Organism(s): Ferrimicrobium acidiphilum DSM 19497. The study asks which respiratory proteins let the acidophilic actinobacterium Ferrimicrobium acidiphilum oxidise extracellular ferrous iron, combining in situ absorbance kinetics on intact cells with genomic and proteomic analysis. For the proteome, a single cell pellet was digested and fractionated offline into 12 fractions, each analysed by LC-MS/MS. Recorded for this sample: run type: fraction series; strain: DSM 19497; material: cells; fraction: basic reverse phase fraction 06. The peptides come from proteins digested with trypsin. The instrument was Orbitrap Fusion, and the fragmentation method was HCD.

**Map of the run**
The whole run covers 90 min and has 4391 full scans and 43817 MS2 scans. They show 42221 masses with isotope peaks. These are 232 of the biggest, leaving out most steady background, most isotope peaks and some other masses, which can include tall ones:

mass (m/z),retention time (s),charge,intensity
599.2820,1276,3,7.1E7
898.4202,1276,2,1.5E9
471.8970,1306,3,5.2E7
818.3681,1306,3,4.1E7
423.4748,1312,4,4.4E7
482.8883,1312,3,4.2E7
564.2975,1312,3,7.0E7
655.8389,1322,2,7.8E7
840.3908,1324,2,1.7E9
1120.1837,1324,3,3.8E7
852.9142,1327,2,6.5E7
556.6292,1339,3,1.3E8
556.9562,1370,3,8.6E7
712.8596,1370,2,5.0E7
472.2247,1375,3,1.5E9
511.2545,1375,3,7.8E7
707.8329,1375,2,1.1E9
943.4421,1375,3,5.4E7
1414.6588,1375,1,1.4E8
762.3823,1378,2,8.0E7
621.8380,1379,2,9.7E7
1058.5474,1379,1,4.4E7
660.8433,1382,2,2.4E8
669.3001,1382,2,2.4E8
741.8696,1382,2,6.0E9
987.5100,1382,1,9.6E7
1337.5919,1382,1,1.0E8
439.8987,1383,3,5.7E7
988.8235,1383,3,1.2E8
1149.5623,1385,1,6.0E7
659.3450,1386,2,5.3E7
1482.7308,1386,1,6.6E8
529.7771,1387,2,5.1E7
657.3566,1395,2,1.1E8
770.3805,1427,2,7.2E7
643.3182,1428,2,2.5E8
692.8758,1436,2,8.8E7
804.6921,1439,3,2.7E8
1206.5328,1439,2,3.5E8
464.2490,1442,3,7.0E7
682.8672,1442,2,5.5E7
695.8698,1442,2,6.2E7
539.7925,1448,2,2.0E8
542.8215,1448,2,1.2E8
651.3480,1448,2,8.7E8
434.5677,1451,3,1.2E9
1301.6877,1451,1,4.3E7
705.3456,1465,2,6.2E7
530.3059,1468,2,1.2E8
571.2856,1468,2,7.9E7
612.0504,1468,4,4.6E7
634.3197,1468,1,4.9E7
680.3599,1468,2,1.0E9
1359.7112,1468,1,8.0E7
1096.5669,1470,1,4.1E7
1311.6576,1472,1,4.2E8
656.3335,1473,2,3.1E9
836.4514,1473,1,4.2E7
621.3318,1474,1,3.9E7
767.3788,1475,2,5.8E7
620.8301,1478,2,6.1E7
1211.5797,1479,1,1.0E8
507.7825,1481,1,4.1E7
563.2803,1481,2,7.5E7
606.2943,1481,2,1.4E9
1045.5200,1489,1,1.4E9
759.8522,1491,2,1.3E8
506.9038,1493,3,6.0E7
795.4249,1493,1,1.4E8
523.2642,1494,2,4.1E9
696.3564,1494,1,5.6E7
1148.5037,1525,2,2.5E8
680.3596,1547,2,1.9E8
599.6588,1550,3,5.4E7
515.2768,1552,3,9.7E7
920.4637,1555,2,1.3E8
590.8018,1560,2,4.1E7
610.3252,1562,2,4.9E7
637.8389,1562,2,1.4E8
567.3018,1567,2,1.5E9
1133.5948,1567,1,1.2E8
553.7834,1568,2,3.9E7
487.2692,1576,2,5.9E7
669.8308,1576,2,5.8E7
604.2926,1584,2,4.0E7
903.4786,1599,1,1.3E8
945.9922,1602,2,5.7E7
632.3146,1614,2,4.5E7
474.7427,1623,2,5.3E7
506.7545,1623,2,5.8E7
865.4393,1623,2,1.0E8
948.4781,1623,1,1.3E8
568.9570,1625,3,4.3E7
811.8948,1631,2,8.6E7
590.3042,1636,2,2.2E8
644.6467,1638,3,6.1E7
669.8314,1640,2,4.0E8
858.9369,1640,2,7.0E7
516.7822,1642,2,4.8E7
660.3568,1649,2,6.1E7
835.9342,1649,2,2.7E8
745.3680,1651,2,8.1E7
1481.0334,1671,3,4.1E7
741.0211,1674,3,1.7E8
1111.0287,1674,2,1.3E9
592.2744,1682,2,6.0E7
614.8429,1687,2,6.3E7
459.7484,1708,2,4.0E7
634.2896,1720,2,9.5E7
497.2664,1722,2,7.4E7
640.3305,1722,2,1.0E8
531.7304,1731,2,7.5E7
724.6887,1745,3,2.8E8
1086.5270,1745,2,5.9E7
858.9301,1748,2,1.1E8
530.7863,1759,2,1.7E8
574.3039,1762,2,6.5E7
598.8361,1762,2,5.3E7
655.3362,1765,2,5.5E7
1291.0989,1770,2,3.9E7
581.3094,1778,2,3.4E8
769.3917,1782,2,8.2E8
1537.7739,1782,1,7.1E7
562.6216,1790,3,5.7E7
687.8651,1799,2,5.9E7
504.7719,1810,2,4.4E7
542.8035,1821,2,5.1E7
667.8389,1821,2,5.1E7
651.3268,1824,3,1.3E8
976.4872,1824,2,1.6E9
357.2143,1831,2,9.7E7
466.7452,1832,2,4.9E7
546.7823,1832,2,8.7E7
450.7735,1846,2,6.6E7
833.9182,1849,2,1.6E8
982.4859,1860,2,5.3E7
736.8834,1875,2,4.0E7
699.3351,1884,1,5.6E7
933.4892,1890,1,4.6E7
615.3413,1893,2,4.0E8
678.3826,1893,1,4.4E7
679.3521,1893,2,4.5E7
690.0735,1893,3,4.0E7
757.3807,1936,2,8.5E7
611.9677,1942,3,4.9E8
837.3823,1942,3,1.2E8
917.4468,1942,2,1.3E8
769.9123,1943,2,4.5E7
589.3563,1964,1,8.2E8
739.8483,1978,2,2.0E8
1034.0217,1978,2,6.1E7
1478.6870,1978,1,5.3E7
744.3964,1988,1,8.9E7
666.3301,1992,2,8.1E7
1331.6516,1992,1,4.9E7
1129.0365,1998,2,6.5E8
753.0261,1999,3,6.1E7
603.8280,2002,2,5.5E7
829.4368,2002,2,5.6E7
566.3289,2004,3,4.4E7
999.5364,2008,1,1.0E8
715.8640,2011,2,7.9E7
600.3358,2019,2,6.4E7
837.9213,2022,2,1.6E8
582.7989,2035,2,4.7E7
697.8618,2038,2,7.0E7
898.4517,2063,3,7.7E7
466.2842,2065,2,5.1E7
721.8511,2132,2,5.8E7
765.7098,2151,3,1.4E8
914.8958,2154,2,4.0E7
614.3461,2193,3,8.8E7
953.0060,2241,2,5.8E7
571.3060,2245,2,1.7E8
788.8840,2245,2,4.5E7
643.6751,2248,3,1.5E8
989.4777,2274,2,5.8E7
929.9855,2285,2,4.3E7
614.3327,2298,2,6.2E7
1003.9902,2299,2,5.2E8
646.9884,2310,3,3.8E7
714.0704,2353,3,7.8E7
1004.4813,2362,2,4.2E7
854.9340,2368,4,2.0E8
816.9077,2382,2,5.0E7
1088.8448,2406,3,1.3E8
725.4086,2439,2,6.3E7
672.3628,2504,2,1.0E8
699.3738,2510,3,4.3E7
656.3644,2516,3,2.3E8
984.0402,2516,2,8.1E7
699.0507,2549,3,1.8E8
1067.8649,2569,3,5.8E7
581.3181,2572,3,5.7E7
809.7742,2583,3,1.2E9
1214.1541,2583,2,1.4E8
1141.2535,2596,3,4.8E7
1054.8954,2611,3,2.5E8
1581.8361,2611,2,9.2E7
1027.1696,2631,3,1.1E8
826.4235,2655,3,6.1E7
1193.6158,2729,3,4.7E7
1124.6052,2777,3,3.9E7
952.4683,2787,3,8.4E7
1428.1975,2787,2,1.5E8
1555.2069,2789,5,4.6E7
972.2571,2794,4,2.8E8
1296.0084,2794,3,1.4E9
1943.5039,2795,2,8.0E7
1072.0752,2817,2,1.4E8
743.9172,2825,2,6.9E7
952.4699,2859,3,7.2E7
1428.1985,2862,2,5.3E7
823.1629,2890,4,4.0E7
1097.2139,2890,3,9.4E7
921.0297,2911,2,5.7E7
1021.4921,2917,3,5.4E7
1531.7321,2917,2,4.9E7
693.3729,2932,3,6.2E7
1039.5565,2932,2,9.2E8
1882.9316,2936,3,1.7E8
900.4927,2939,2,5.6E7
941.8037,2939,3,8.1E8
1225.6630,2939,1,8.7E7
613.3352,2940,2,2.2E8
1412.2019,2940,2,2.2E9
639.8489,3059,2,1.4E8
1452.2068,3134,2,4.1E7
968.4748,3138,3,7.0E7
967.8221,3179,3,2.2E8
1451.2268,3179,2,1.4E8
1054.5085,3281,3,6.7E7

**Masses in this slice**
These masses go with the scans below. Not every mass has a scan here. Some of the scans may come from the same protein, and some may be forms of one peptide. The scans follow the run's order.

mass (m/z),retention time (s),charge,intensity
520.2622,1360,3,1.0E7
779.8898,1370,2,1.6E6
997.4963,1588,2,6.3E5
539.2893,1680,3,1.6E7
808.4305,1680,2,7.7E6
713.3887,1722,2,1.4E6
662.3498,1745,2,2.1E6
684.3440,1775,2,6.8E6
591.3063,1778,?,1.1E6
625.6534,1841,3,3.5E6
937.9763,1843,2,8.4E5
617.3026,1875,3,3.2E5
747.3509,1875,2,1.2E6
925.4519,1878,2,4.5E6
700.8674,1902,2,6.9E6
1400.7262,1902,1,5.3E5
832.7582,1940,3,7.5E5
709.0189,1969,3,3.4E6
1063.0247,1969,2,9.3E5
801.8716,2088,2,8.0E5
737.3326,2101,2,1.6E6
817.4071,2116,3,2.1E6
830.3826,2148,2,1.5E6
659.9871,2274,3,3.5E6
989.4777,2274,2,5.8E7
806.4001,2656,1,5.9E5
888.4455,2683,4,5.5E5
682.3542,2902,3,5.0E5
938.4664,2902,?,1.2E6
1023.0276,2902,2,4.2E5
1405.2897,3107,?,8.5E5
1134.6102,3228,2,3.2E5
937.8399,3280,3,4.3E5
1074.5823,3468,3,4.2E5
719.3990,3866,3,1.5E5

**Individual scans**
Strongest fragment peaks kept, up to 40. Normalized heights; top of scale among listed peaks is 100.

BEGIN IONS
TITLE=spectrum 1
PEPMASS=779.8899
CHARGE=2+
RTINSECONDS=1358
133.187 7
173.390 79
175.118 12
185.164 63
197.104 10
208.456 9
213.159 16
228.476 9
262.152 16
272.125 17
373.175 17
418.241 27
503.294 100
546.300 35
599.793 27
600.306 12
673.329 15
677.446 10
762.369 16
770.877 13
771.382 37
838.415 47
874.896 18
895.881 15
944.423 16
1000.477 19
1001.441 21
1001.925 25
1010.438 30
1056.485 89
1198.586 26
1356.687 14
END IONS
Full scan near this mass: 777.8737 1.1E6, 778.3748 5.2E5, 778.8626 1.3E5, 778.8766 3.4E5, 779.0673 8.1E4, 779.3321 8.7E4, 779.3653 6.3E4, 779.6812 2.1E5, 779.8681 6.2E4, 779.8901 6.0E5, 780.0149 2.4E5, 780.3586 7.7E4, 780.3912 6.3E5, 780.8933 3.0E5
Sequence: GRFPTGGGPNDAGLSR
Match confidence: highly likely
Source protein: L-glyceraldehyde 3-phosphate reductase (gpr4, A0A0D8FRD9)
Peak annotations: 175.118: y1 | 262.152: y2 | 503.294: y5 | 1000.477: y11 | 1198.586: y13 | 599.793: y13++ | 1056.485: b11 | 600.306: y6-H2O | 197.104: b2-NH3 | 770.877: prec-H2O++ | 771.382: prec-NH3++

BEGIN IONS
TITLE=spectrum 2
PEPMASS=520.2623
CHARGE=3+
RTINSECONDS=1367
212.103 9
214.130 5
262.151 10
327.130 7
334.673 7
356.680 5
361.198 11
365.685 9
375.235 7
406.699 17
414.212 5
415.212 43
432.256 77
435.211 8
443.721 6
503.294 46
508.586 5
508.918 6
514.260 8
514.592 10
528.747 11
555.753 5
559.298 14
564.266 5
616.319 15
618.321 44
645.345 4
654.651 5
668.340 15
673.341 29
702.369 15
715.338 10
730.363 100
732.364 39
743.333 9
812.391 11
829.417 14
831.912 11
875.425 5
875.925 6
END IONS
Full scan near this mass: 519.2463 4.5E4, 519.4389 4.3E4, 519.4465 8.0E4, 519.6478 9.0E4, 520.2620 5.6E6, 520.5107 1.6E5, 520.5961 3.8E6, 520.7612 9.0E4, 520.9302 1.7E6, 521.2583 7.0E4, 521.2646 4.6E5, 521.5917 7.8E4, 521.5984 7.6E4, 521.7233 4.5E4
Sequence: GRFPTGGGPNDAGLSR
Match confidence: almost certain
Source protein: L-glyceraldehyde 3-phosphate reductase (gpr4, A0A0D8FRD9)
Peak annotations: 262.151: y2 | 375.235: y3 | 432.256: y4 | 503.294: y5 | 618.321: y6 | 732.364: y7 | 829.417: y8 | 415.212: y8++ | 443.721: y9++ | 214.130: b2 | 361.198: b3 | 559.298: b5 | 616.319: b6 | 673.341: b7 | 730.363: b8 | 365.685: b8++ | 414.212: b9++ | 528.747: b11++ | 564.266: b12++ | 715.338: y7-NH3 | 812.391: y8-NH3 | 406.699: y8-NH3++ | 435.211: y9-NH3++ | 356.680: b8-H2O++ | 555.753: b12-NH3++ | 645.345: a7 | 702.369: a8 | 514.260: prec-H2O+++ | 514.592: prec-NH3+++ | 212.103: internal-PN | 327.130: internal-PND

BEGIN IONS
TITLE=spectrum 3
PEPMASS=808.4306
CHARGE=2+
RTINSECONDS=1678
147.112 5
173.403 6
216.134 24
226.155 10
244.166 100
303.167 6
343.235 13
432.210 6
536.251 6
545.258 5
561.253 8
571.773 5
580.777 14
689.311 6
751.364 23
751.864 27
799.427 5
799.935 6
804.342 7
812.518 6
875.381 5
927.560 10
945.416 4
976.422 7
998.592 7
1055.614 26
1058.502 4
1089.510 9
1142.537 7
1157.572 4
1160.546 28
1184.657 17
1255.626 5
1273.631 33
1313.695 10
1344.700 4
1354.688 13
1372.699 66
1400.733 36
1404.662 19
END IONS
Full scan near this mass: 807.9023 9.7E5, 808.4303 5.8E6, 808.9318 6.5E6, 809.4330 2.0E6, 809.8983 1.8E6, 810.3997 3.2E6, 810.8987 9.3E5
Sequence: SKSEEGAN[+0.9840]ATLALVPK
Match confidence: almost certain
Source protein: Uncharacterized protein (FEAC_00890, A0A0D8FYY8)
Peak annotations: 147.112: y1 | 244.166: y2 | 343.235: y3 | 927.560: y9 | 998.592: y10 | 1055.614: y11 | 1184.657: y12 | 1313.695: y13 | 1400.733: y14 | 216.134: b2 | 303.167: b3 | 432.210: b4 | 561.253: b5 | 689.311: b7 | 804.342: b8 | 875.381: b9 | 976.422: b10 | 1089.510: b11 | 545.258: b11++ | 1160.546: b12 | 580.777: b12++ | 1273.631: b13 | 1372.699: b14 | 226.155: y2-H2O | 536.251: b11-H2O++ | 1142.537: b12-H2O | 571.773: b12-H2O++ | 1255.626: b13-H2O | 1354.688: b14-H2O | 1344.700: a14 | 799.427: prec-H2O++ | 799.935: prec-H2O++ isotope

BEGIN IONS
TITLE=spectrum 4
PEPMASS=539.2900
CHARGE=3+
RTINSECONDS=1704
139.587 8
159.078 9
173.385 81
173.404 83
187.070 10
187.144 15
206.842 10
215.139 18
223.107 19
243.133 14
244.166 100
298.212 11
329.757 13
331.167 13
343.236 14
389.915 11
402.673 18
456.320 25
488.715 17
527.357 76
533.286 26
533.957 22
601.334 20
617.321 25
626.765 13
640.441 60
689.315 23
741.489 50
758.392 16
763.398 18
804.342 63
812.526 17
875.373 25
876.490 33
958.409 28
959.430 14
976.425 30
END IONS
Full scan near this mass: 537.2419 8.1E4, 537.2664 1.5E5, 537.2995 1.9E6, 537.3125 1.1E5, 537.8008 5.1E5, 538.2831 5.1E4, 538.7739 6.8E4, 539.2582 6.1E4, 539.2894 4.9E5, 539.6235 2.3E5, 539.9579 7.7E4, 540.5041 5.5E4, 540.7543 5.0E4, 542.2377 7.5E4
Same neutral mass as scan 3, at another charge and at about the same time. Recurring here: scan 3's b7, b8, b9, b10, y2 and y3.
Sequence: SKSEEGAN[+0.9840]ATLALVPK
Match confidence: almost certain
Source protein: Uncharacterized protein (FEAC_00890, A0A0D8FYY8)
Peak annotations: 244.166: y2 | 343.236: y3 | 456.320: y4 | 527.357: y5 | 640.441: y6 | 741.489: y7 | 812.526: y8 | 689.315: b7 | 804.342: b8 | 402.673: b8++ | 875.373: b9 | 976.425: b10 | 488.715: b10++ | 958.409: b10-H2O | 533.286: prec-H2O+++ | 159.078: internal-EG-CO | 187.070: internal-EG | 187.144: internal-TL-CO | 215.139: internal-TL | 298.212: internal-LAL

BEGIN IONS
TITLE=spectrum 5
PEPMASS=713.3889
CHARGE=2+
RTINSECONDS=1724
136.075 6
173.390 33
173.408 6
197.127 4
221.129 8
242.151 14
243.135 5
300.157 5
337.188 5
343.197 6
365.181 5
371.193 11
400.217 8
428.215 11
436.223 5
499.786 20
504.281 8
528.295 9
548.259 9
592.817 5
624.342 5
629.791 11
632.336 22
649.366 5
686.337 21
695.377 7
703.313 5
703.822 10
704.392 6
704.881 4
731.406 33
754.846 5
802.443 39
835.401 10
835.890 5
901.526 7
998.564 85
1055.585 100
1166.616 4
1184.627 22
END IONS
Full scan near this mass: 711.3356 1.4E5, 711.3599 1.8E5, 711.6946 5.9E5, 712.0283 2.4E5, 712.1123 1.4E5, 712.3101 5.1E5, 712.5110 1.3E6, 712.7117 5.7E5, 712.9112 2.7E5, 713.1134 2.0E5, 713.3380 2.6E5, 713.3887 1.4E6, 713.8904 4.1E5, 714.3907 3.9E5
Sequence: AGLEGPVAVQTVER
Match confidence: almost certain
Source protein: Chaperonin GroEL (groEL2, A0A0D8FX83)
Peak annotations: 504.281: y4 | 632.336: y5 | 731.406: y6 | 802.443: y7 | 998.564: y9 | 499.786: y9++ | 1055.585: y10 | 528.295: y10++ | 1184.627: y11 | 592.817: y11++ | 649.366: y12++ | 242.151: b3 | 371.193: b4 | 428.215: b5 | 624.342: b7 | 695.377: b8 | 1166.616: y11-H2O | 343.197: a4 | 400.217: a5 | 704.392: prec-H2O++ | 704.881: prec-NH3++ | 197.127: internal-PV | 243.135: internal-LE | 300.157: internal-GLE

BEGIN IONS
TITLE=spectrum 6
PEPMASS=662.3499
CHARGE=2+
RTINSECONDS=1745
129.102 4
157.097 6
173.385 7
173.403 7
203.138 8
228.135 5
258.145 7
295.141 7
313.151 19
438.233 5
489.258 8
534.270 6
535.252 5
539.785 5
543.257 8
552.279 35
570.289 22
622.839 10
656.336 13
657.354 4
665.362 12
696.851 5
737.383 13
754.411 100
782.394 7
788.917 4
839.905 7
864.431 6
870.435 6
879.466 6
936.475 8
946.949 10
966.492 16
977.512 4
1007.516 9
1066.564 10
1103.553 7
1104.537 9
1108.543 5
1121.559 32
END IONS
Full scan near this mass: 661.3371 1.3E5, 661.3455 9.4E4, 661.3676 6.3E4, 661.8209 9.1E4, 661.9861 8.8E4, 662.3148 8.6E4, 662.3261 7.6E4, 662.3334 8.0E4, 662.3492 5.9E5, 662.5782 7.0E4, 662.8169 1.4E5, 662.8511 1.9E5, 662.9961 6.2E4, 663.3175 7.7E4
Sequence: GVTPSQPPTAANLA
Match confidence: almost certain
Source protein: Uncharacterized protein (FEAC_00890, A0A0D8FYY8)
Peak annotations: 203.138: y2 | 657.354: y7 | 754.411: y8 | 1066.564: y11 | 157.097: b2 | 258.145: b3 | 570.289: b6 | 936.475: b10 | 1007.516: b11 | 1121.559: b12 | 737.383: y8-NH3 | 552.279: b6-H2O | 1103.553: b12-H2O | 1104.537: b12-NH3 | 129.102: a2 | 228.135: internal-NL | 295.141: internal-PSQ-H2O | 313.151: internal-PSQ | 438.233: internal-PPTAA

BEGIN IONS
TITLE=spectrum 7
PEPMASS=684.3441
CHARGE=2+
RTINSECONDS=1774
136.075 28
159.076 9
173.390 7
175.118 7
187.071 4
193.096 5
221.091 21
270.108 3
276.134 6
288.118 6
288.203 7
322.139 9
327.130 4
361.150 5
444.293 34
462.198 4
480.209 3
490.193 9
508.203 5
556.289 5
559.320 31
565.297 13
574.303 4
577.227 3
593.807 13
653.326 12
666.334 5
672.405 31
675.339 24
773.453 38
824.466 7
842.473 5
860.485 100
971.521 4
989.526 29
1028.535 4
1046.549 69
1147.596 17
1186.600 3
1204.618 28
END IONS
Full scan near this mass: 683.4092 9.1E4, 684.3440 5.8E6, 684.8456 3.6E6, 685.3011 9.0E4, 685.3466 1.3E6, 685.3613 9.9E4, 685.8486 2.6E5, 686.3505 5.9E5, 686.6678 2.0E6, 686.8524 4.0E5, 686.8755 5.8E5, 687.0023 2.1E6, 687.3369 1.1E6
Sequence: YGTGQ[+0.9840]STLDGVIR
Match confidence: almost certain
Source protein: Adenosylhomocysteinase (ahcY, A0A0D8FXT6)
Peak annotations: 175.118: y1 | 288.203: y2 | 444.293: y4 | 559.320: y5 | 672.405: y6 | 773.453: y7 | 860.485: y8 | 989.526: y9 | 1046.549: y10 | 1147.596: y11 | 574.303: y11++ | 1204.618: y12 | 221.091: b2 | 322.139: b3 | 508.203: b5 | 842.473: y8-H2O | 971.521: y9-H2O | 1028.535: y10-H2O | 565.297: y11-H2O++ | 1186.600: y12-H2O | 593.807: y12-H2O++ | 361.150: b4-H2O | 490.193: b5-H2O | 577.227: b6-H2O | 193.096: a2 | 480.209: a5 | 675.339: prec-H2O++ | 159.076: internal-GT | 187.071: internal-GQ[+0.9840] | 270.108: internal-TGQ[+0.9840]-H2O | 288.118: internal-TGQ[+0.9840] | 136.075: imm. Y

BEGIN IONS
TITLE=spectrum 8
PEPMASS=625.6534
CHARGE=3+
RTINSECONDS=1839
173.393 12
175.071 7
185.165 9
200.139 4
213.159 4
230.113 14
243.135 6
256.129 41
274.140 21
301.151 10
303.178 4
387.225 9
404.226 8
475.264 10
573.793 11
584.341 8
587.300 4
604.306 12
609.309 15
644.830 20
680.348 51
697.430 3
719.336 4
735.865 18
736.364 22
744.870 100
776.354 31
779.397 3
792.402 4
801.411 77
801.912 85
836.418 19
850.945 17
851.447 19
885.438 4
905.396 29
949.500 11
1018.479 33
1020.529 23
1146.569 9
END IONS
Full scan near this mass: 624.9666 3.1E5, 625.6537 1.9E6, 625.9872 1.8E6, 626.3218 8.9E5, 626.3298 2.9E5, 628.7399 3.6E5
Sequence: SSVIEAAAKLEGDEATGAR
Match confidence: almost certain
Source protein: Chaperonin GroEL (groEL2, A0A0D8FX83)
Peak annotations: 303.178: y3 | 404.226: y4 | 475.264: y5 | 604.306: y6 | 719.336: y7 | 776.354: y8 | 905.396: y9 | 1018.479: y10 | 1146.569: y11 | 573.793: y11++ | 609.309: y12++ | 644.830: y13++ | 680.348: y14++ | 744.870: y15++ | 801.411: y16++ | 850.945: y17++ | 175.071: b2 | 274.140: b3 | 387.225: b4 | 587.300: b6 | 736.364: b15++ | 735.865: y15-H2O++ | 792.402: y16-H2O++ | 256.129: b3-H2O | 185.165: internal-VI-CO | 200.139: internal-AK | 213.159: internal-VI | 230.113: internal-ATG | 243.135: internal-IE | 301.151: internal-ATGA | 801.912: y16++ isotope | 851.447: y17++ isotope

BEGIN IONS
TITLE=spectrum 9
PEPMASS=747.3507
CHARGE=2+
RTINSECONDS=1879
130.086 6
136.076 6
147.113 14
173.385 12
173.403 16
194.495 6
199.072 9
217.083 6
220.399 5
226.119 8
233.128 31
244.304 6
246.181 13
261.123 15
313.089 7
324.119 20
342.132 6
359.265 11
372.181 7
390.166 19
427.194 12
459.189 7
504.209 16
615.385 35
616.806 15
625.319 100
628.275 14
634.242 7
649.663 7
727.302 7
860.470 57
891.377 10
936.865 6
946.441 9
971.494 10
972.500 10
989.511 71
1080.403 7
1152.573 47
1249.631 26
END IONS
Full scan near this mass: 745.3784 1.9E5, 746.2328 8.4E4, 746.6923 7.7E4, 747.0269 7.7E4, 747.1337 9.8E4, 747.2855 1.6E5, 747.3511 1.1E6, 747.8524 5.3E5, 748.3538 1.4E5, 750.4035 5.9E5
Sequence: EDPYENMGAQLVK
Match confidence: almost certain
Source protein: Chaperonin GroEL (groEL2, A0A0D8FX83)
Peak annotations: 147.113: y1 | 246.181: y2 | 359.265: y3 | 615.385: y6 | 860.470: y8 | 989.511: y9 | 1152.573: y10 | 1249.631: y11 | 625.319: y11++ | 342.132: b3 | 634.242: b5 | 130.086: y1-NH3 | 971.494: y9-H2O | 616.806: y11-NH3++ | 324.119: b3-H2O | 217.083: a2 | 233.128: internal-PY-CO | 261.123: internal-PY | 390.166: internal-PYE | 504.209: internal-PYEN | 136.076: imm. Y | 972.500: y9-H2O isotope

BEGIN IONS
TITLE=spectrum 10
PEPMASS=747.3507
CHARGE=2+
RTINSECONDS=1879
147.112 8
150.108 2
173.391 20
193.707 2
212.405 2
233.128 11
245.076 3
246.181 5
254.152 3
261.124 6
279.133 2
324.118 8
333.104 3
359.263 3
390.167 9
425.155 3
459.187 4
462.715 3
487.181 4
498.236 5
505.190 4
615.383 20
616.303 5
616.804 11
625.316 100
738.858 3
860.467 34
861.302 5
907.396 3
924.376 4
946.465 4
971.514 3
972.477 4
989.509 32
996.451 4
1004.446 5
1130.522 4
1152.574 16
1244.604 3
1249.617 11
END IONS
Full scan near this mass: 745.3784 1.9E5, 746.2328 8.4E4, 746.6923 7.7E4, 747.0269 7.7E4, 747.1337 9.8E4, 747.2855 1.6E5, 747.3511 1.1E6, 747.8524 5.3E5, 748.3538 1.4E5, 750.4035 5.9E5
Same precursor as scan 9 and at about the same time. The peaks in common include that scan's y2, y3, y6, y8, y9, y10, y11 and y11++.
Sequence: EDPYENMGAQLVK
Match confidence: almost certain
Source protein: Chaperonin GroEL (groEL2, A0A0D8FX83)
Peak annotations: 147.112: y1 | 246.181: y2 | 359.263: y3 | 615.383: y6 | 860.467: y8 | 989.509: y9 | 1152.574: y10 | 1249.617: y11 | 625.316: y11++ | 245.076: b2 | 505.190: b4 | 972.477: y9-NH3 | 616.804: y11-NH3++ | 324.118: b3-H2O | 487.181: b4-H2O | 861.302: b7-H2O | 233.128: internal-PY-CO | 261.124: internal-PY | 390.167: internal-PYE

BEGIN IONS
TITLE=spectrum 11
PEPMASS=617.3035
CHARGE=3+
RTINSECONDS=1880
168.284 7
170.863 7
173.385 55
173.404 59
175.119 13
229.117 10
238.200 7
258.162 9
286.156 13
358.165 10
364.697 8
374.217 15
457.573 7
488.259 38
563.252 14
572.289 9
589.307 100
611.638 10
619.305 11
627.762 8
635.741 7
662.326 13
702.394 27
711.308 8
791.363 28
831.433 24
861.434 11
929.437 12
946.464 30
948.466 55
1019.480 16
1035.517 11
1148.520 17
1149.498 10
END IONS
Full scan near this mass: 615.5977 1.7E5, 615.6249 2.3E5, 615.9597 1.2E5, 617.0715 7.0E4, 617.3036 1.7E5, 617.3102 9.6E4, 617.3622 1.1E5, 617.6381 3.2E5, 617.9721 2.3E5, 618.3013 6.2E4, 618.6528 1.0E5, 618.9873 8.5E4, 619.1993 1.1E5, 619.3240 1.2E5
Sequence: LSSM[+15.9949]QVEIDELTNAQR
Match confidence: almost certain
Source protein: Adenosylhomocysteinase (ahcY, A0A0D8FXT6)
Peak annotations: 175.119: y1 | 374.217: y3 | 488.259: y4 | 589.307: y5 | 702.394: y6 | 831.433: y7 | 946.464: y8 | 563.252: b5 | 662.326: b6 | 791.363: b7 | 1019.480: b9 | 1148.520: b10 | 286.156: y2-NH3 | 572.289: y5-NH3 | 929.437: y8-NH3 | 611.638: prec-NH3+++ | 229.117: internal-VE | 358.165: internal-EID

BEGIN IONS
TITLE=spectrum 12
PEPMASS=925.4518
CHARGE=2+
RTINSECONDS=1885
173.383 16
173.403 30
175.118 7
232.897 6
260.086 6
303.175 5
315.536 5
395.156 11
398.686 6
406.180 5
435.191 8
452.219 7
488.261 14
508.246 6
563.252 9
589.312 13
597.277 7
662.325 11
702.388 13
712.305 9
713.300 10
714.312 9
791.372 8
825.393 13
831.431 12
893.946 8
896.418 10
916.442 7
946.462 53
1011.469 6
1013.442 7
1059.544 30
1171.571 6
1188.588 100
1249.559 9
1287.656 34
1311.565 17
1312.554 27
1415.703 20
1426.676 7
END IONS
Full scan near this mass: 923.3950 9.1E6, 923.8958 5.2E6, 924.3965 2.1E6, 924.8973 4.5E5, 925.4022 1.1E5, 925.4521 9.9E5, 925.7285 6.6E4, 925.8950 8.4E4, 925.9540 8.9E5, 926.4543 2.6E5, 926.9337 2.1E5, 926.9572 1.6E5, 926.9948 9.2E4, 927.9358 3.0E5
Same neutral mass as scan 11, in a different charge state and at about the same time. Shared peaks include that scan's b6, b7, y1, y4, y5, y6, y7 and y8.
Sequence: LSSM[+15.9949]QVEIDELTNAQR
Match confidence: almost certain
Source protein: Adenosylhomocysteinase (ahcY, A0A0D8FXT6)
Peak annotations: 175.118: y1 | 303.175: y2 | 488.261: y4 | 589.312: y5 | 702.388: y6 | 831.431: y7 | 946.462: y8 | 1059.544: y9 | 1188.588: y10 | 1287.656: y11 | 1415.703: y12 | 825.393: y14++ | 435.191: b4 | 563.252: b5 | 662.325: b6 | 791.372: b7 | 1171.571: y10-NH3 | 916.442: prec-H2O++

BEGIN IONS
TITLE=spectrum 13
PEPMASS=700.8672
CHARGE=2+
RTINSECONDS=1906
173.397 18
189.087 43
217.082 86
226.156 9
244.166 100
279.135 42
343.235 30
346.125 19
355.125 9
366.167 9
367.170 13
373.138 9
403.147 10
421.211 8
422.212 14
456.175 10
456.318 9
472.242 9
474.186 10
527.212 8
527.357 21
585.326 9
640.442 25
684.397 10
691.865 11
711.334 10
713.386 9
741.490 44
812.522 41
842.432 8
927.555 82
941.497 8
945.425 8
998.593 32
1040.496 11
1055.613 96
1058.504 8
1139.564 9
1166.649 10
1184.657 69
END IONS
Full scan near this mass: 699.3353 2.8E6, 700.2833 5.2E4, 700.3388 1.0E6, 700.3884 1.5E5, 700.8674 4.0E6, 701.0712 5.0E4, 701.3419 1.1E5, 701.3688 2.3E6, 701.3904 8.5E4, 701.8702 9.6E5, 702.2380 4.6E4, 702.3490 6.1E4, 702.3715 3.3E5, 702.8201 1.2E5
Relative to scan 3, the neutral mass is about 215.13 Da lighter. Recurring here: that scan's y2, y3, y9, y10, y11 and y12. Moved by the same mass: scan 3's b4 to 217.082 (b2 here), b5 to 346.125 (b3 here), b7 to 474.186 (b5 here), b12 to 945.425 (b10 here), b13 to 1058.504 (b11 here).
Sequence: SEEGAN[+0.9840]ATLALVPK
Match confidence: almost certain
Source protein: Uncharacterized protein (FEAC_00890, A0A0D8FYY8)
Peak annotations: 244.166: y2 | 343.235: y3 | 456.318: y4 | 527.357: y5 | 640.442: y6 | 741.490: y7 | 812.522: y8 | 927.555: y9 | 998.593: y10 | 1055.613: y11 | 1184.657: y12 | 217.082: b2 | 346.125: b3 | 403.147: b4 | 474.186: b5 | 945.425: b10 | 1058.504: b11 | 226.156: y2-H2O | 1166.649: y12-H2O | 456.175: b5-H2O | 1040.496: b11-H2O | 1139.564: b12-H2O | 189.087: a2 | 691.865: prec-H2O++ | 373.138: internal-EGAN[+0.9840]

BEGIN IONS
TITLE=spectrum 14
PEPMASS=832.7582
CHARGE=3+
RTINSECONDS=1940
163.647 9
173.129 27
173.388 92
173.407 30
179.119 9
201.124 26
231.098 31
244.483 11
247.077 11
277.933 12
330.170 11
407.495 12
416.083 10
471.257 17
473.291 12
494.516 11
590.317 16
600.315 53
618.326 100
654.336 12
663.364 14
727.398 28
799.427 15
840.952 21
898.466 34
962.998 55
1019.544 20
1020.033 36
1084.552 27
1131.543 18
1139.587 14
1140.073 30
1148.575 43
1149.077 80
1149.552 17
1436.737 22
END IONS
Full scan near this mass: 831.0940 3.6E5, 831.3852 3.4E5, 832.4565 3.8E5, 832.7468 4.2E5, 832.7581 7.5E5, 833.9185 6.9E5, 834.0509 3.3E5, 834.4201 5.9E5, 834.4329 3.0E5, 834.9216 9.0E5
Sequence: TVEQ[+0.9840]LEDNLGAGGLHLSKDETIR
Match confidence: highly likely
Source protein: L-glyceraldehyde 3-phosphate reductase (gpr4, A0A0D8FRD9)
Peak annotations: 663.364: y12++ | 727.398: y14++ | 840.952: y16++ | 898.466: y17++ | 962.998: y18++ | 1019.544: y19++ | 1148.575: y21++ | 201.124: b2 | 330.170: b3 | 1436.737: y14-NH3 | 1139.587: y21-H2O++ | 1140.073: y21-NH3++ | 173.129: a2 | 1149.077: y21++ isotope

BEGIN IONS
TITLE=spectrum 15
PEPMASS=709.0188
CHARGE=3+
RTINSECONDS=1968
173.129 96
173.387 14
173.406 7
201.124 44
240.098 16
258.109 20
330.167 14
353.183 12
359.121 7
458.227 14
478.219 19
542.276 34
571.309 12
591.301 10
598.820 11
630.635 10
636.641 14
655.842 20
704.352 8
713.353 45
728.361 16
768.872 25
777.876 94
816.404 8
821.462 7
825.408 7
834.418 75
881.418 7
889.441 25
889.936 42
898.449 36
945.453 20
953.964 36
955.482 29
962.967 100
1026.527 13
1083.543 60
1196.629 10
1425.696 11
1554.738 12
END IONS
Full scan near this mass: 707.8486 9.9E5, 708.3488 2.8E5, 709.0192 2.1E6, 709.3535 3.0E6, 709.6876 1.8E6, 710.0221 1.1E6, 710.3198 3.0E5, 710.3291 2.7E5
Compared with scan 14, this peptide measures about 371.22 Da lighter. The peaks in common include scan 14's b2 and b3. Shifted by that mass, divided by the ion's charge: scan 14's y21++ to 962.967 (y18++ here).
Sequence: TVEQLEDNLGAGGLHLSKDE
Match confidence: almost certain
Source protein: L-glyceraldehyde 3-phosphate reductase (gpr4, A0A0D8FRD9)
Peak annotations: 478.219: y4 | 591.301: y5 | 728.361: y6 | 955.482: y9 | 1026.527: y10 | 1083.543: y11 | 542.276: y11++ | 1196.629: y12 | 598.820: y12++ | 655.842: y13++ | 1425.696: y14 | 713.353: y14++ | 1554.738: y15 | 777.876: y15++ | 834.418: y16++ | 962.967: y18++ | 201.124: b2 | 330.167: b3 | 458.227: b4 | 571.309: b5 | 704.352: y14-H2O++ | 768.872: y15-H2O++ | 825.408: y16-H2O++ | 889.441: y17-H2O++ | 889.936: y17-NH3++ | 953.964: y18-H2O++ | 173.129: a2 | 240.098: internal-EQ-H2O | 258.109: internal-EQ | 359.121: internal-EDN

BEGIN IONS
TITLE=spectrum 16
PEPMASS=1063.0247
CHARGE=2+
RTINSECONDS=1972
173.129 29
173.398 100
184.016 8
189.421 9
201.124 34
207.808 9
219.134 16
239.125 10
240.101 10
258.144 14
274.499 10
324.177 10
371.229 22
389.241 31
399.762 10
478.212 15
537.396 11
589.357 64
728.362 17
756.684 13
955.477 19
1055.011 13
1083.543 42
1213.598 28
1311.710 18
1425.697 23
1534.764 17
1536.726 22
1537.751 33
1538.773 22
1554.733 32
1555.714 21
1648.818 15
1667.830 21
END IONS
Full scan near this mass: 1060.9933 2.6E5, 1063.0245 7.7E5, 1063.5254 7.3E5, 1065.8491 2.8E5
Same neutral mass as scan 15, in a different charge state and at about the same time. The peaks in common include scan 15's b2, y4, y6, y9, y11, y14 and y15.
Sequence: TVEQLEDNLGAGGLHLSKDE
Match confidence: highly likely
Source protein: L-glyceraldehyde 3-phosphate reductase (gpr4, A0A0D8FRD9)
Peak annotations: 478.212: y4 | 728.362: y6 | 955.477: y9 | 1083.543: y11 | 1425.697: y14 | 1554.733: y15 | 1667.830: y16 | 201.124: b2 | 1534.764: b15 | 1536.726: y15-H2O | 173.129: a2

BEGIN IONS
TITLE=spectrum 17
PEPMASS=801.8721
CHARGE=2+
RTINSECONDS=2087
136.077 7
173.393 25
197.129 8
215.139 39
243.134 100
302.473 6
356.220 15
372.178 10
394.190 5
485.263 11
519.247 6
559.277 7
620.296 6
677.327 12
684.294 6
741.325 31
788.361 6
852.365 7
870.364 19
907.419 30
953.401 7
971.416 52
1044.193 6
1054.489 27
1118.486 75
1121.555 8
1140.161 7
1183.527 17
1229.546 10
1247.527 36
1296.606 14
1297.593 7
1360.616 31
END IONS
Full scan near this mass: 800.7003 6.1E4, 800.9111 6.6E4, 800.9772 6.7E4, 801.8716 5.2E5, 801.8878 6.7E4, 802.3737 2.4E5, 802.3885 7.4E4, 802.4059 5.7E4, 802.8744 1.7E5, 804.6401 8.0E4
Sequence: LELEFTEGM[+15.9949]QFDK
Match confidence: almost certain
Source protein: Chaperonin GroEL (groEL2, A0A0D8FX83)
Peak annotations: 741.325: y6 | 870.364: y7 | 971.416: y8 | 1118.486: y9 | 1247.527: y10 | 1360.616: y11 | 243.134: b2 | 356.220: b3 | 485.263: b4 | 677.327: y6-CH4SO | 852.365: y7-H2O | 907.419: y8-CH4SO | 953.401: y8-H2O | 1054.489: y9-CH4SO | 1183.527: y10-CH4SO | 1296.606: y11-CH4SO | 215.139: a2 | 372.178: internal-ELE | 519.247: internal-ELEF

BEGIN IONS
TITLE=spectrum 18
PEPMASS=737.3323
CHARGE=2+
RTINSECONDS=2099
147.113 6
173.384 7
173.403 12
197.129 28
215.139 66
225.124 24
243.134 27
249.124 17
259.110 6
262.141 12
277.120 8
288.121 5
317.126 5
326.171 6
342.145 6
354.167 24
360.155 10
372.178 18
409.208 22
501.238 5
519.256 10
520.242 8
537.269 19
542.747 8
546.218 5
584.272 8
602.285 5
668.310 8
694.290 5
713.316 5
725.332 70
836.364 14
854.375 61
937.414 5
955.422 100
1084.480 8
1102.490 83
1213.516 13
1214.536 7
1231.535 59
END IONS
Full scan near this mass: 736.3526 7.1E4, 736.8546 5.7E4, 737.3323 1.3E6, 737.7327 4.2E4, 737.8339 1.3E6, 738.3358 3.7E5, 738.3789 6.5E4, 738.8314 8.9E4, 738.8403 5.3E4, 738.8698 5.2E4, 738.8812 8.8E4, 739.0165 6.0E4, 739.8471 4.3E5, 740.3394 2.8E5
Sequence: ELEFTEGMQFDK
Match confidence: almost certain
Source protein: Chaperonin GroEL (groEL2, A0A0D8FX83)
Peak annotations: 147.113: y1 | 262.141: y2 | 409.208: y3 | 537.269: y4 | 668.310: y5 | 725.332: y6 | 854.375: y7 | 955.422: y8 | 1102.490: y9 | 1231.535: y10 | 243.134: b2 | 372.178: b3 | 519.256: y4-H2O | 520.242: y4-NH3 | 836.364: y7-H2O | 1084.480: y9-H2O | 542.747: y9-H2O++ | 1213.516: y10-H2O | 225.124: b2-H2O | 354.167: b3-H2O | 501.238: b4-H2O | 602.285: b5-H2O | 215.139: a2 | 249.124: internal-FT | 259.110: internal-EF-H2O | 277.120: internal-EF | 288.121: internal-TEG | 317.126: internal-GMQ

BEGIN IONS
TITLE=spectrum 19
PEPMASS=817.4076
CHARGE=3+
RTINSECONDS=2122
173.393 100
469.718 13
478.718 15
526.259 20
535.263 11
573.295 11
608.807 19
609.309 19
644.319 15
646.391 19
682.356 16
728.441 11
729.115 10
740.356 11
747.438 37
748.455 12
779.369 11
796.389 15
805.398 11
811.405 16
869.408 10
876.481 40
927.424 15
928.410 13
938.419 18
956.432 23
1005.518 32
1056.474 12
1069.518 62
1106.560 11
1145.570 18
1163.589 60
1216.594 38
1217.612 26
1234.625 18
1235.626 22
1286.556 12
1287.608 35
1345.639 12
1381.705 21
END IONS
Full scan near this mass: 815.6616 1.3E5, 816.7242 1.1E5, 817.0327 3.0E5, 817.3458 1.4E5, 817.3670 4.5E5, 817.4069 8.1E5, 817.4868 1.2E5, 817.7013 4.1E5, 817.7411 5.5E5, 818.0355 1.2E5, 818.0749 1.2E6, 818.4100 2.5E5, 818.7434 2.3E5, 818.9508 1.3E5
Sequence: ERPEQ[+0.9840]VESIFAGTEETTTGVIR
Match confidence: highly likely
Source protein: Adenosylhomocysteinase (ahcY, A0A0D8FXT6)
Peak annotations: 646.391: y6 | 747.438: y7 | 876.481: y8 | 1005.518: y9 | 1106.560: y10 | 1163.589: y11 | 1234.625: y12 | 1381.705: y13 | 740.356: b6 | 869.408: b7 | 956.432: b8 | 478.718: b8++ | 1069.518: b9 | 535.263: b9++ | 1216.594: b10 | 608.807: b10++ | 1287.608: b11 | 644.319: b11++ | 1145.570: y11-H2O | 573.295: y11-H2O++ | 1217.612: y12-NH3 | 609.309: y12-NH3++ | 682.356: y13-H2O++ | 938.419: b8-H2O | 469.718: b8-H2O++ | 526.259: b9-H2O++ | 779.369: b14-NH3++ | 811.405: prec-H2O+++ | 1235.626: y12 isotope

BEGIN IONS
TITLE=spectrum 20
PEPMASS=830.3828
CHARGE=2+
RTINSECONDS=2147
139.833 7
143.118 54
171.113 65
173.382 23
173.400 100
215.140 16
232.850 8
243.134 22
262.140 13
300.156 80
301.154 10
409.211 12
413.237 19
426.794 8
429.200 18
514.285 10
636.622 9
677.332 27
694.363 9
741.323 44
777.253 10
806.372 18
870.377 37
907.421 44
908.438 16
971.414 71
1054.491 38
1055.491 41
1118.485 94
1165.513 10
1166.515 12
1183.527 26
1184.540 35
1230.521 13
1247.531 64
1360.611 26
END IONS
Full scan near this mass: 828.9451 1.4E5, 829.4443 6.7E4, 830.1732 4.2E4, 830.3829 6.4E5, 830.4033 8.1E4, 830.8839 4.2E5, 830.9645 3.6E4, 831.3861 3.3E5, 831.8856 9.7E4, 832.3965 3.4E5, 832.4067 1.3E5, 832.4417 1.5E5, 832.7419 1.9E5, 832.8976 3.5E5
Against scan 17, this peptide measures about 57.02 Da heavier. The peaks in common include scan 17's y6, y7, y8, y9, y10 and y11. Shifted by that mass: scan 17's b2 to 300.156 (b3 here), b3 to 413.237 (b4 here).
Sequence: GLELEFTEGM[+15.9949]QFDK
Match confidence: almost certain
Source protein: Chaperonin GroEL (groEL2, A0A0D8FX83)
Peak annotations: 262.140: y2 | 409.211: y3 | 741.323: y6 | 870.377: y7 | 971.414: y8 | 1118.485: y9 | 1247.531: y10 | 1360.611: y11 | 171.113: b2 | 300.156: b3 | 413.237: b4 | 806.372: y7-CH4SO | 907.421: y8-CH4SO | 1054.491: y9-CH4SO | 1183.527: y10-CH4SO | 143.118: a2 | 215.140: internal-LE-CO | 243.134: internal-LE | 1055.491: y9-CH4SO isotope | 1184.540: y10-CH4SO isotope

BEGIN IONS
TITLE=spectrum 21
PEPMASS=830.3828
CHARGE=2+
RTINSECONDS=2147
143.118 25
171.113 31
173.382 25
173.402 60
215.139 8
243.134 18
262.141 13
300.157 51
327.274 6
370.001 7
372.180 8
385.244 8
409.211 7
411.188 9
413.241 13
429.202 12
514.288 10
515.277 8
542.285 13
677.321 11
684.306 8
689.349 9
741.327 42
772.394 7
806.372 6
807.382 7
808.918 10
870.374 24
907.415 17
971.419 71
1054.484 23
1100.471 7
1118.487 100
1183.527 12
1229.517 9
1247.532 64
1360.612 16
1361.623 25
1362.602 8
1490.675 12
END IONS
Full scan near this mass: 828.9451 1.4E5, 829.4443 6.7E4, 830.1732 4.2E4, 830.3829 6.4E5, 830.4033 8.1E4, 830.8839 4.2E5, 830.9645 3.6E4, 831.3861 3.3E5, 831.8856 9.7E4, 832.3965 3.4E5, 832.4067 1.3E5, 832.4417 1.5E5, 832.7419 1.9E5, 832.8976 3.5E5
Same precursor as scan 20 and at about the same time. Recurring here: scan 20's y2, y3, y6, y7, y8, y9, y10 and y11.
Sequence: GLELEFTEGM[+15.9949]QFDK
Match confidence: almost certain
Source protein: Chaperonin GroEL (groEL2, A0A0D8FX83)
Peak annotations: 262.141: y2 | 409.211: y3 | 684.306: y5 | 741.327: y6 | 870.374: y7 | 971.419: y8 | 1118.487: y9 | 1247.532: y10 | 1360.612: y11 | 171.113: b2 | 300.157: b3 | 413.241: b4 | 542.285: b5 | 689.349: b6 | 806.372: y7-CH4SO | 907.415: y8-CH4SO | 1054.484: y9-CH4SO | 1100.471: y9-H2O | 1183.527: y10-CH4SO | 1229.517: y10-H2O | 772.394: b7-H2O | 143.118: a2 | 385.244: a4 | 514.288: a5 | 215.139: internal-LE-CO | 243.134: internal-LE | 372.180: internal-ELE | 1361.623: y11 isotope

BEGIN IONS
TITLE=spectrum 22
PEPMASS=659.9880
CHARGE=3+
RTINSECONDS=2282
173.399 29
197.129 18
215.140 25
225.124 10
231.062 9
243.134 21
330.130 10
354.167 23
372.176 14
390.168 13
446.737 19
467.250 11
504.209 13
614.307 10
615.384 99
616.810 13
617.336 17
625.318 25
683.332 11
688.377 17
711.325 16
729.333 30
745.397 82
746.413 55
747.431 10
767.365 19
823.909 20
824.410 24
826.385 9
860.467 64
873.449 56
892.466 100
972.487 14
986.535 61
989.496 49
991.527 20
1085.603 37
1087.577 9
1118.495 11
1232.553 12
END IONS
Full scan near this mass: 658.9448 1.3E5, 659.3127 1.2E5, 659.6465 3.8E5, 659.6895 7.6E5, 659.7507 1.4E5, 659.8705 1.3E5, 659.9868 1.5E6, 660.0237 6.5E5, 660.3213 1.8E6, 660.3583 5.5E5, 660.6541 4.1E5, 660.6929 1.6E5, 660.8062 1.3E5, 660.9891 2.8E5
Against scan 9, this peptide measures about 484.26 Da heavier. Shared peaks include that scan's y6, y8, y9 and y11++. Moved by the same mass: scan 9's b3 to 826.385 (b7 here), b5 to 1118.495 (b9 here).
Sequence: EIELEDPYENMGAQLVK
Match confidence: almost certain
Source protein: Chaperonin GroEL (groEL2, A0A0D8FX83)
Peak annotations: 615.384: y6 | 746.413: y7 | 860.467: y8 | 989.496: y9 | 625.318: y11++ | 243.134: b2 | 372.176: b3 | 614.307: b5 | 729.333: b6 | 826.385: b7 | 1118.495: b9 | 1232.553: b10 | 972.487: y9-NH3 | 616.810: y11-NH3++ | 225.124: b2-H2O | 354.167: b3-H2O | 467.250: b4-H2O | 711.325: b6-H2O | 215.140: a2 | 390.168: internal-PYE | 504.209: internal-PYEN
Probably mixed in: KWTATAVDLVFGANSQLR, 3+, precursor 659.69. Ions: 617.336: y5 | 688.377: y6 | 745.397: y7 | 873.449: b8 | 892.466: y8 | 986.535: b9 | 1085.603: b10

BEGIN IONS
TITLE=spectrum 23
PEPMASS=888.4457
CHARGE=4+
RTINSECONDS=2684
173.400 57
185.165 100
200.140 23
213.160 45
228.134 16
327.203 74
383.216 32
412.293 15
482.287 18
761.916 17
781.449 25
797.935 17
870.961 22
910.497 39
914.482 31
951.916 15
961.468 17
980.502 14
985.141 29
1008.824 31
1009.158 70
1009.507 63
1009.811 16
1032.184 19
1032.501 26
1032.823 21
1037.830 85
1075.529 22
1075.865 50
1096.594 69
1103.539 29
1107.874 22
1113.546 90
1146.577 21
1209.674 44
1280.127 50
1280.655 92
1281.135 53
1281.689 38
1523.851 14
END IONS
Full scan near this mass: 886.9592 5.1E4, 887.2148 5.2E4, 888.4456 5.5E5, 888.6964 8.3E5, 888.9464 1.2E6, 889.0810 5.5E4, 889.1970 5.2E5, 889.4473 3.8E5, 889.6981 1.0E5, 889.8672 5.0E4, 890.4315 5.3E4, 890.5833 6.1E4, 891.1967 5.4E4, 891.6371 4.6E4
Sequence: LVNLSAAEGHPASVMDMSFANQALSVEWLVAHR
Match confidence: almost certain
Source protein: Adenosylhomocysteinase (ahcY, A0A0D8FXT6)
Peak annotations: 383.216: y3 | 482.287: y4 | 781.449: y6 | 910.497: y7 | 1096.594: y9 | 1209.674: y10 | 761.916: y13++ | 870.961: y15++ | 914.482: y16++ | 1280.127: y23++ | 961.468: y26+++ | 985.141: y27+++ | 1008.824: y28+++ | 1037.830: y29+++ | 1075.529: y30+++ | 1113.546: y31+++ | 1146.577: y32+++ | 213.160: b2 | 327.203: b3 | 185.165: a2 | 200.140: internal-NL-CO | 228.134: internal-NL | 1009.158: y28+++ isotope | 1075.865: y30+++ isotope

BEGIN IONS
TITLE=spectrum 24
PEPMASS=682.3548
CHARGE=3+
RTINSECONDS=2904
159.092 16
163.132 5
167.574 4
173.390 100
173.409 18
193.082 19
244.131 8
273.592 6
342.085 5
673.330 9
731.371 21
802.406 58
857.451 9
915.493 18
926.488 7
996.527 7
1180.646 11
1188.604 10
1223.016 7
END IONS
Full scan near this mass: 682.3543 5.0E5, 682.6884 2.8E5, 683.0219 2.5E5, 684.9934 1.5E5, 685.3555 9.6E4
Sequence: GVSMAQVALSWLADRPAVSS
Match confidence: highly likely
Source protein: L-glyceraldehyde 3-phosphate reductase (gpr4, A0A0D8FRD9)
Peak annotations: 193.082: y2 | 731.371: y7 | 802.406: y8 | 915.493: y9 | 1188.604: y11 | 244.131: b3 | 673.330: b7 | 857.451: b9 | 926.488: b10-H2O | 159.092: imm. W

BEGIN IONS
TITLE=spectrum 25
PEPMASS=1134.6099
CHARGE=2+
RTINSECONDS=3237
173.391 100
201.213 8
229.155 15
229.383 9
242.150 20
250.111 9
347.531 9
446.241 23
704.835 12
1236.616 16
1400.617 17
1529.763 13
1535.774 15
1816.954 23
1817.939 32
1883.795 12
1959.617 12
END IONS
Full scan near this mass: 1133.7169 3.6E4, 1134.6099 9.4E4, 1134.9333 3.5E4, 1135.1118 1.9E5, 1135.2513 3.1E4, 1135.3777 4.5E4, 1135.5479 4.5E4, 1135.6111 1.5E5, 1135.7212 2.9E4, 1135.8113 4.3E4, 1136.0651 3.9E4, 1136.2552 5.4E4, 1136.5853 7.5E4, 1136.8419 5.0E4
Sequence: IQPLPALEAVMDGFQVLPMAK
Match confidence: highly likely
Source protein: Adenosylhomocysteinase (ahcY, A0A0D8FXT6)
Peak annotations: 446.241: y4 | 1236.616: y11 | 1535.774: y14 | 1816.954: y17 | 242.150: b2

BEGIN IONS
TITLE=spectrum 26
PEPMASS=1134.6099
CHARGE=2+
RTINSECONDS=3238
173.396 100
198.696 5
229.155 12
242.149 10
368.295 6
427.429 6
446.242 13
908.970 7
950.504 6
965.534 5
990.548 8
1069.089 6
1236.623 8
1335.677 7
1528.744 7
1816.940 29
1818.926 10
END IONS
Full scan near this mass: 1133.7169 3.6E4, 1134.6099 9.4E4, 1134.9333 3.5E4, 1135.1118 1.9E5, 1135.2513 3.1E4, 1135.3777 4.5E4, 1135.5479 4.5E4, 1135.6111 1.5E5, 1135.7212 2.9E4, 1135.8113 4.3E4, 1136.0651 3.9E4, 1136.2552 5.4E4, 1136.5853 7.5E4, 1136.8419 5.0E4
Same precursor as scan 25 and at about the same time. Shared peaks include that scan's b2, y4, y11 and y17.
Sequence: IQPLPALEAVMDGFQVLPMAK
Match confidence: highly likely
Source protein: Adenosylhomocysteinase (ahcY, A0A0D8FXT6)
Peak annotations: 446.242: y4 | 990.548: y9 | 1236.623: y11 | 1816.940: y17 | 908.970: y17++ | 242.149: b2 | 1335.677: b13

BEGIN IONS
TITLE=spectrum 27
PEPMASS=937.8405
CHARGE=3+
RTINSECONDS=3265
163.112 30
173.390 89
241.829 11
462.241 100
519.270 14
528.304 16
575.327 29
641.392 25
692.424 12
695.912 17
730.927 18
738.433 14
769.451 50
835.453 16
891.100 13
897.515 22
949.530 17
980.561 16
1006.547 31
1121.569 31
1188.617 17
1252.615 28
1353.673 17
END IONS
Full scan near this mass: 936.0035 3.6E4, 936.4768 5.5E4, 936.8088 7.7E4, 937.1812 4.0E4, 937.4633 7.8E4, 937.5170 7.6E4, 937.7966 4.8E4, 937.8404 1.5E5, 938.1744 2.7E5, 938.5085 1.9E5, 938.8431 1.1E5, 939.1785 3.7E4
Sequence: VVVTEIQPLPALEAVMDGFQVLPM[+15.9949]AK
Match confidence: highly likely
Source protein: Adenosylhomocysteinase (ahcY, A0A0D8FXT6)
Peak annotations: 462.241: y4 | 575.327: y5 | 949.530: y8 | 1006.547: y9 | 1121.569: y10 | 1252.615: y11 | 528.304: b5 | 641.392: b6 | 769.451: b7 | 1188.617: y11-CH4SO

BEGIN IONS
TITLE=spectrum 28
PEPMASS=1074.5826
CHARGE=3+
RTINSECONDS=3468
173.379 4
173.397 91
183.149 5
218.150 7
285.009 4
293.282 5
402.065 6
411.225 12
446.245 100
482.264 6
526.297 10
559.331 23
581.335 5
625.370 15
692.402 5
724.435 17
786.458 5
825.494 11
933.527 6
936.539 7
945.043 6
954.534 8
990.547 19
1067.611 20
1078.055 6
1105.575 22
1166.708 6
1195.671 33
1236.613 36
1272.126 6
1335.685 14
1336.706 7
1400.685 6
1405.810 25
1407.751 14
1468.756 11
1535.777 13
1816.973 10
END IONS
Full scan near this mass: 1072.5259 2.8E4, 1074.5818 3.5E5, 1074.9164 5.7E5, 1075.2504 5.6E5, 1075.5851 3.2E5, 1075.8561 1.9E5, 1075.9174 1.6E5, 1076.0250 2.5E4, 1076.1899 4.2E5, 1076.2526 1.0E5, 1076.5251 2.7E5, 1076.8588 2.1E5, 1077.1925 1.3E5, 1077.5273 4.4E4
Against scan 25, this peptide measures about 953.52 Da heavier. The peaks in common include that scan's y4, y11 and y14. Shifted by that mass: scan 25's b2 to 1195.671 (b12 here).
Sequence: GLGAQVVVTEIQPLPALEAVMDGFQVLPMAK
Match confidence: almost certain
Source protein: Adenosylhomocysteinase (ahcY, A0A0D8FXT6)
Peak annotations: 218.150: y2 | 446.245: y4 | 559.331: y5 | 786.458: y7 | 933.527: y8 | 990.547: y9 | 1105.575: y10 | 1236.613: y11 | 1335.685: y12 | 1535.777: y14 | 526.297: b6 | 625.370: b7 | 724.435: b8 | 825.494: b9 | 954.534: b10 | 1067.611: b11 | 1195.671: b12 | 1405.810: b14 | 411.225: internal-PALE | 482.264: internal-PALEA | 581.335: internal-PALEAV

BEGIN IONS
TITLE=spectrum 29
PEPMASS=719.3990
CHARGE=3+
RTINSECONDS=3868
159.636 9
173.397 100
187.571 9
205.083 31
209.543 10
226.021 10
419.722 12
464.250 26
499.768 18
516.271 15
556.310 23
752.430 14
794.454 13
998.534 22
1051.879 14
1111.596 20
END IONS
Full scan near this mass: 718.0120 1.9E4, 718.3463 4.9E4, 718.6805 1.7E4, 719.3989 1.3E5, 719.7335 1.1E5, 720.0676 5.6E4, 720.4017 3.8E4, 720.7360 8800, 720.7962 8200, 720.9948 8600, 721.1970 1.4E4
Sequence: SALQNAASIAALLLTTEALVAD
Match confidence: about even
Source protein: Chaperonin GroEL (groEL2, A0A0D8FX83), if the peptide is right
Peak annotations: 205.083: y2 | 998.534: b11 | 1111.596: b12

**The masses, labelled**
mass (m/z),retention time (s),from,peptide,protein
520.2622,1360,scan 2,GRFPTGGGPNDAGLSR,gpr4
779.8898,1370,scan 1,GRFPTGGGPNDAGLSR,gpr4
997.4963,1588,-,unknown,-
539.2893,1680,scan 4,SKSEEGAN[+0.9840]ATLALVPK,Uncharacterized protein (A0A0D8FYY8)
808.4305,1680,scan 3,SKSEEGAN[+0.9840]ATLALVPK,Uncharacterized protein (A0A0D8FYY8)
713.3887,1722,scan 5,AGLEGPVAVQTVER,groEL2
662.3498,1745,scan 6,GVTPSQPPTAANLA,Uncharacterized protein (A0A0D8FYY8)
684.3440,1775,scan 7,YGTGQ[+0.9840]STLDGVIR,ahcY
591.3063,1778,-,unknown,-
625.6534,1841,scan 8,SSVIEAAAKLEGDEATGAR,groEL2
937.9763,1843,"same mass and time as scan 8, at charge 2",SSVIEAAAKLEGDEATGAR,groEL2
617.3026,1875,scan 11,LSSM[+15.9949]QVEIDELTNAQR,ahcY
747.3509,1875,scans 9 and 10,EDPYENMGAQLVK,groEL2
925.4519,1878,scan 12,LSSM[+15.9949]QVEIDELTNAQR,ahcY
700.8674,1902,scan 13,SEEGAN[+0.9840]ATLALVPK,Uncharacterized protein (A0A0D8FYY8)
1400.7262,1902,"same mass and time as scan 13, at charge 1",SEEGAN[+0.9840]ATLALVPK,Uncharacterized protein (A0A0D8FYY8)
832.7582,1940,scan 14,TVEQ[+0.9840]LEDNLGAGGLHLSKDETIR,gpr4
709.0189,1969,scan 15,TVEQLEDNLGAGGLHLSKDE,gpr4
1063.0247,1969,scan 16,TVEQLEDNLGAGGLHLSKDE,gpr4
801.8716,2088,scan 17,LELEFTEGM[+15.9949]QFDK,groEL2
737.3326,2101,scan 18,ELEFTEGMQFDK,groEL2
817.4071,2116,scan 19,ERPEQ[+0.9840]VESIFAGTEETTTGVIR,ahcY
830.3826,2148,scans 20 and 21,GLELEFTEGM[+15.9949]QFDK,groEL2
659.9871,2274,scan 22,EIELEDPYENMGAQLVK,groEL2
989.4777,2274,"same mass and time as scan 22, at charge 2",EIELEDPYENMGAQLVK,groEL2
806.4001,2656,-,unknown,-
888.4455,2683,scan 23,LVNLSAAEGHPASVMDMSFANQALSVEWLVAHR,ahcY
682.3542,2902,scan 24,GVSMAQVALSWLADRPAVSS,gpr4
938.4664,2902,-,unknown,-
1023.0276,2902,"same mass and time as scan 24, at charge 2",GVSMAQVALSWLADRPAVSS,gpr4
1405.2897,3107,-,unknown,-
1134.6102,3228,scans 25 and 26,IQPLPALEAVMDGFQVLPMAK,ahcY
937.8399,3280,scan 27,VVVTEIQPLPALEAVMDGFQVLPM[+15.9949]AK,ahcY
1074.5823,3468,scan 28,GLGAQVVVTEIQPLPALEAVMDGFQVLPMAK,ahcY
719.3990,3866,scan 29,SALQNAASIAALLLTTEALVAD (uncertain),"groEL2, if the peptide is right"

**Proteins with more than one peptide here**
- Scans 1, 2, 14, 15, 16 and 24: 4 peptides of L-glyceraldehyde 3-phosphate reductase (gpr4, A0A0D8FRD9). These scans cover residues 84-99, 267-286 and 293-315 of its 345 residues.
- Scans 3, 4, 6 and 13: 3 peptides of Uncharacterized protein (FEAC_00890, A0A0D8FYY8). These scans cover residues 111-126 and 197-210 of its 254 residues.
- Scans 5, 8, 9, 10, 17, 18, 20, 21 and 22: 7 peptides of Chaperonin GroEL (groEL2, A0A0D8FX83). These scans cover residues 58-74, 182-195, 422-440 and 457-470 of its 550 residues. Scan 29 may belong here too.
- Scans 7, 11, 12, 19, 23, 25, 26, 27 and 28: 7 peptides of Adenosylhomocysteinase (ahcY, A0A0D8FXT6). These scans cover residues 136-157, 187-199, 228-258, 344-376 and 399-414 of its 425 residues.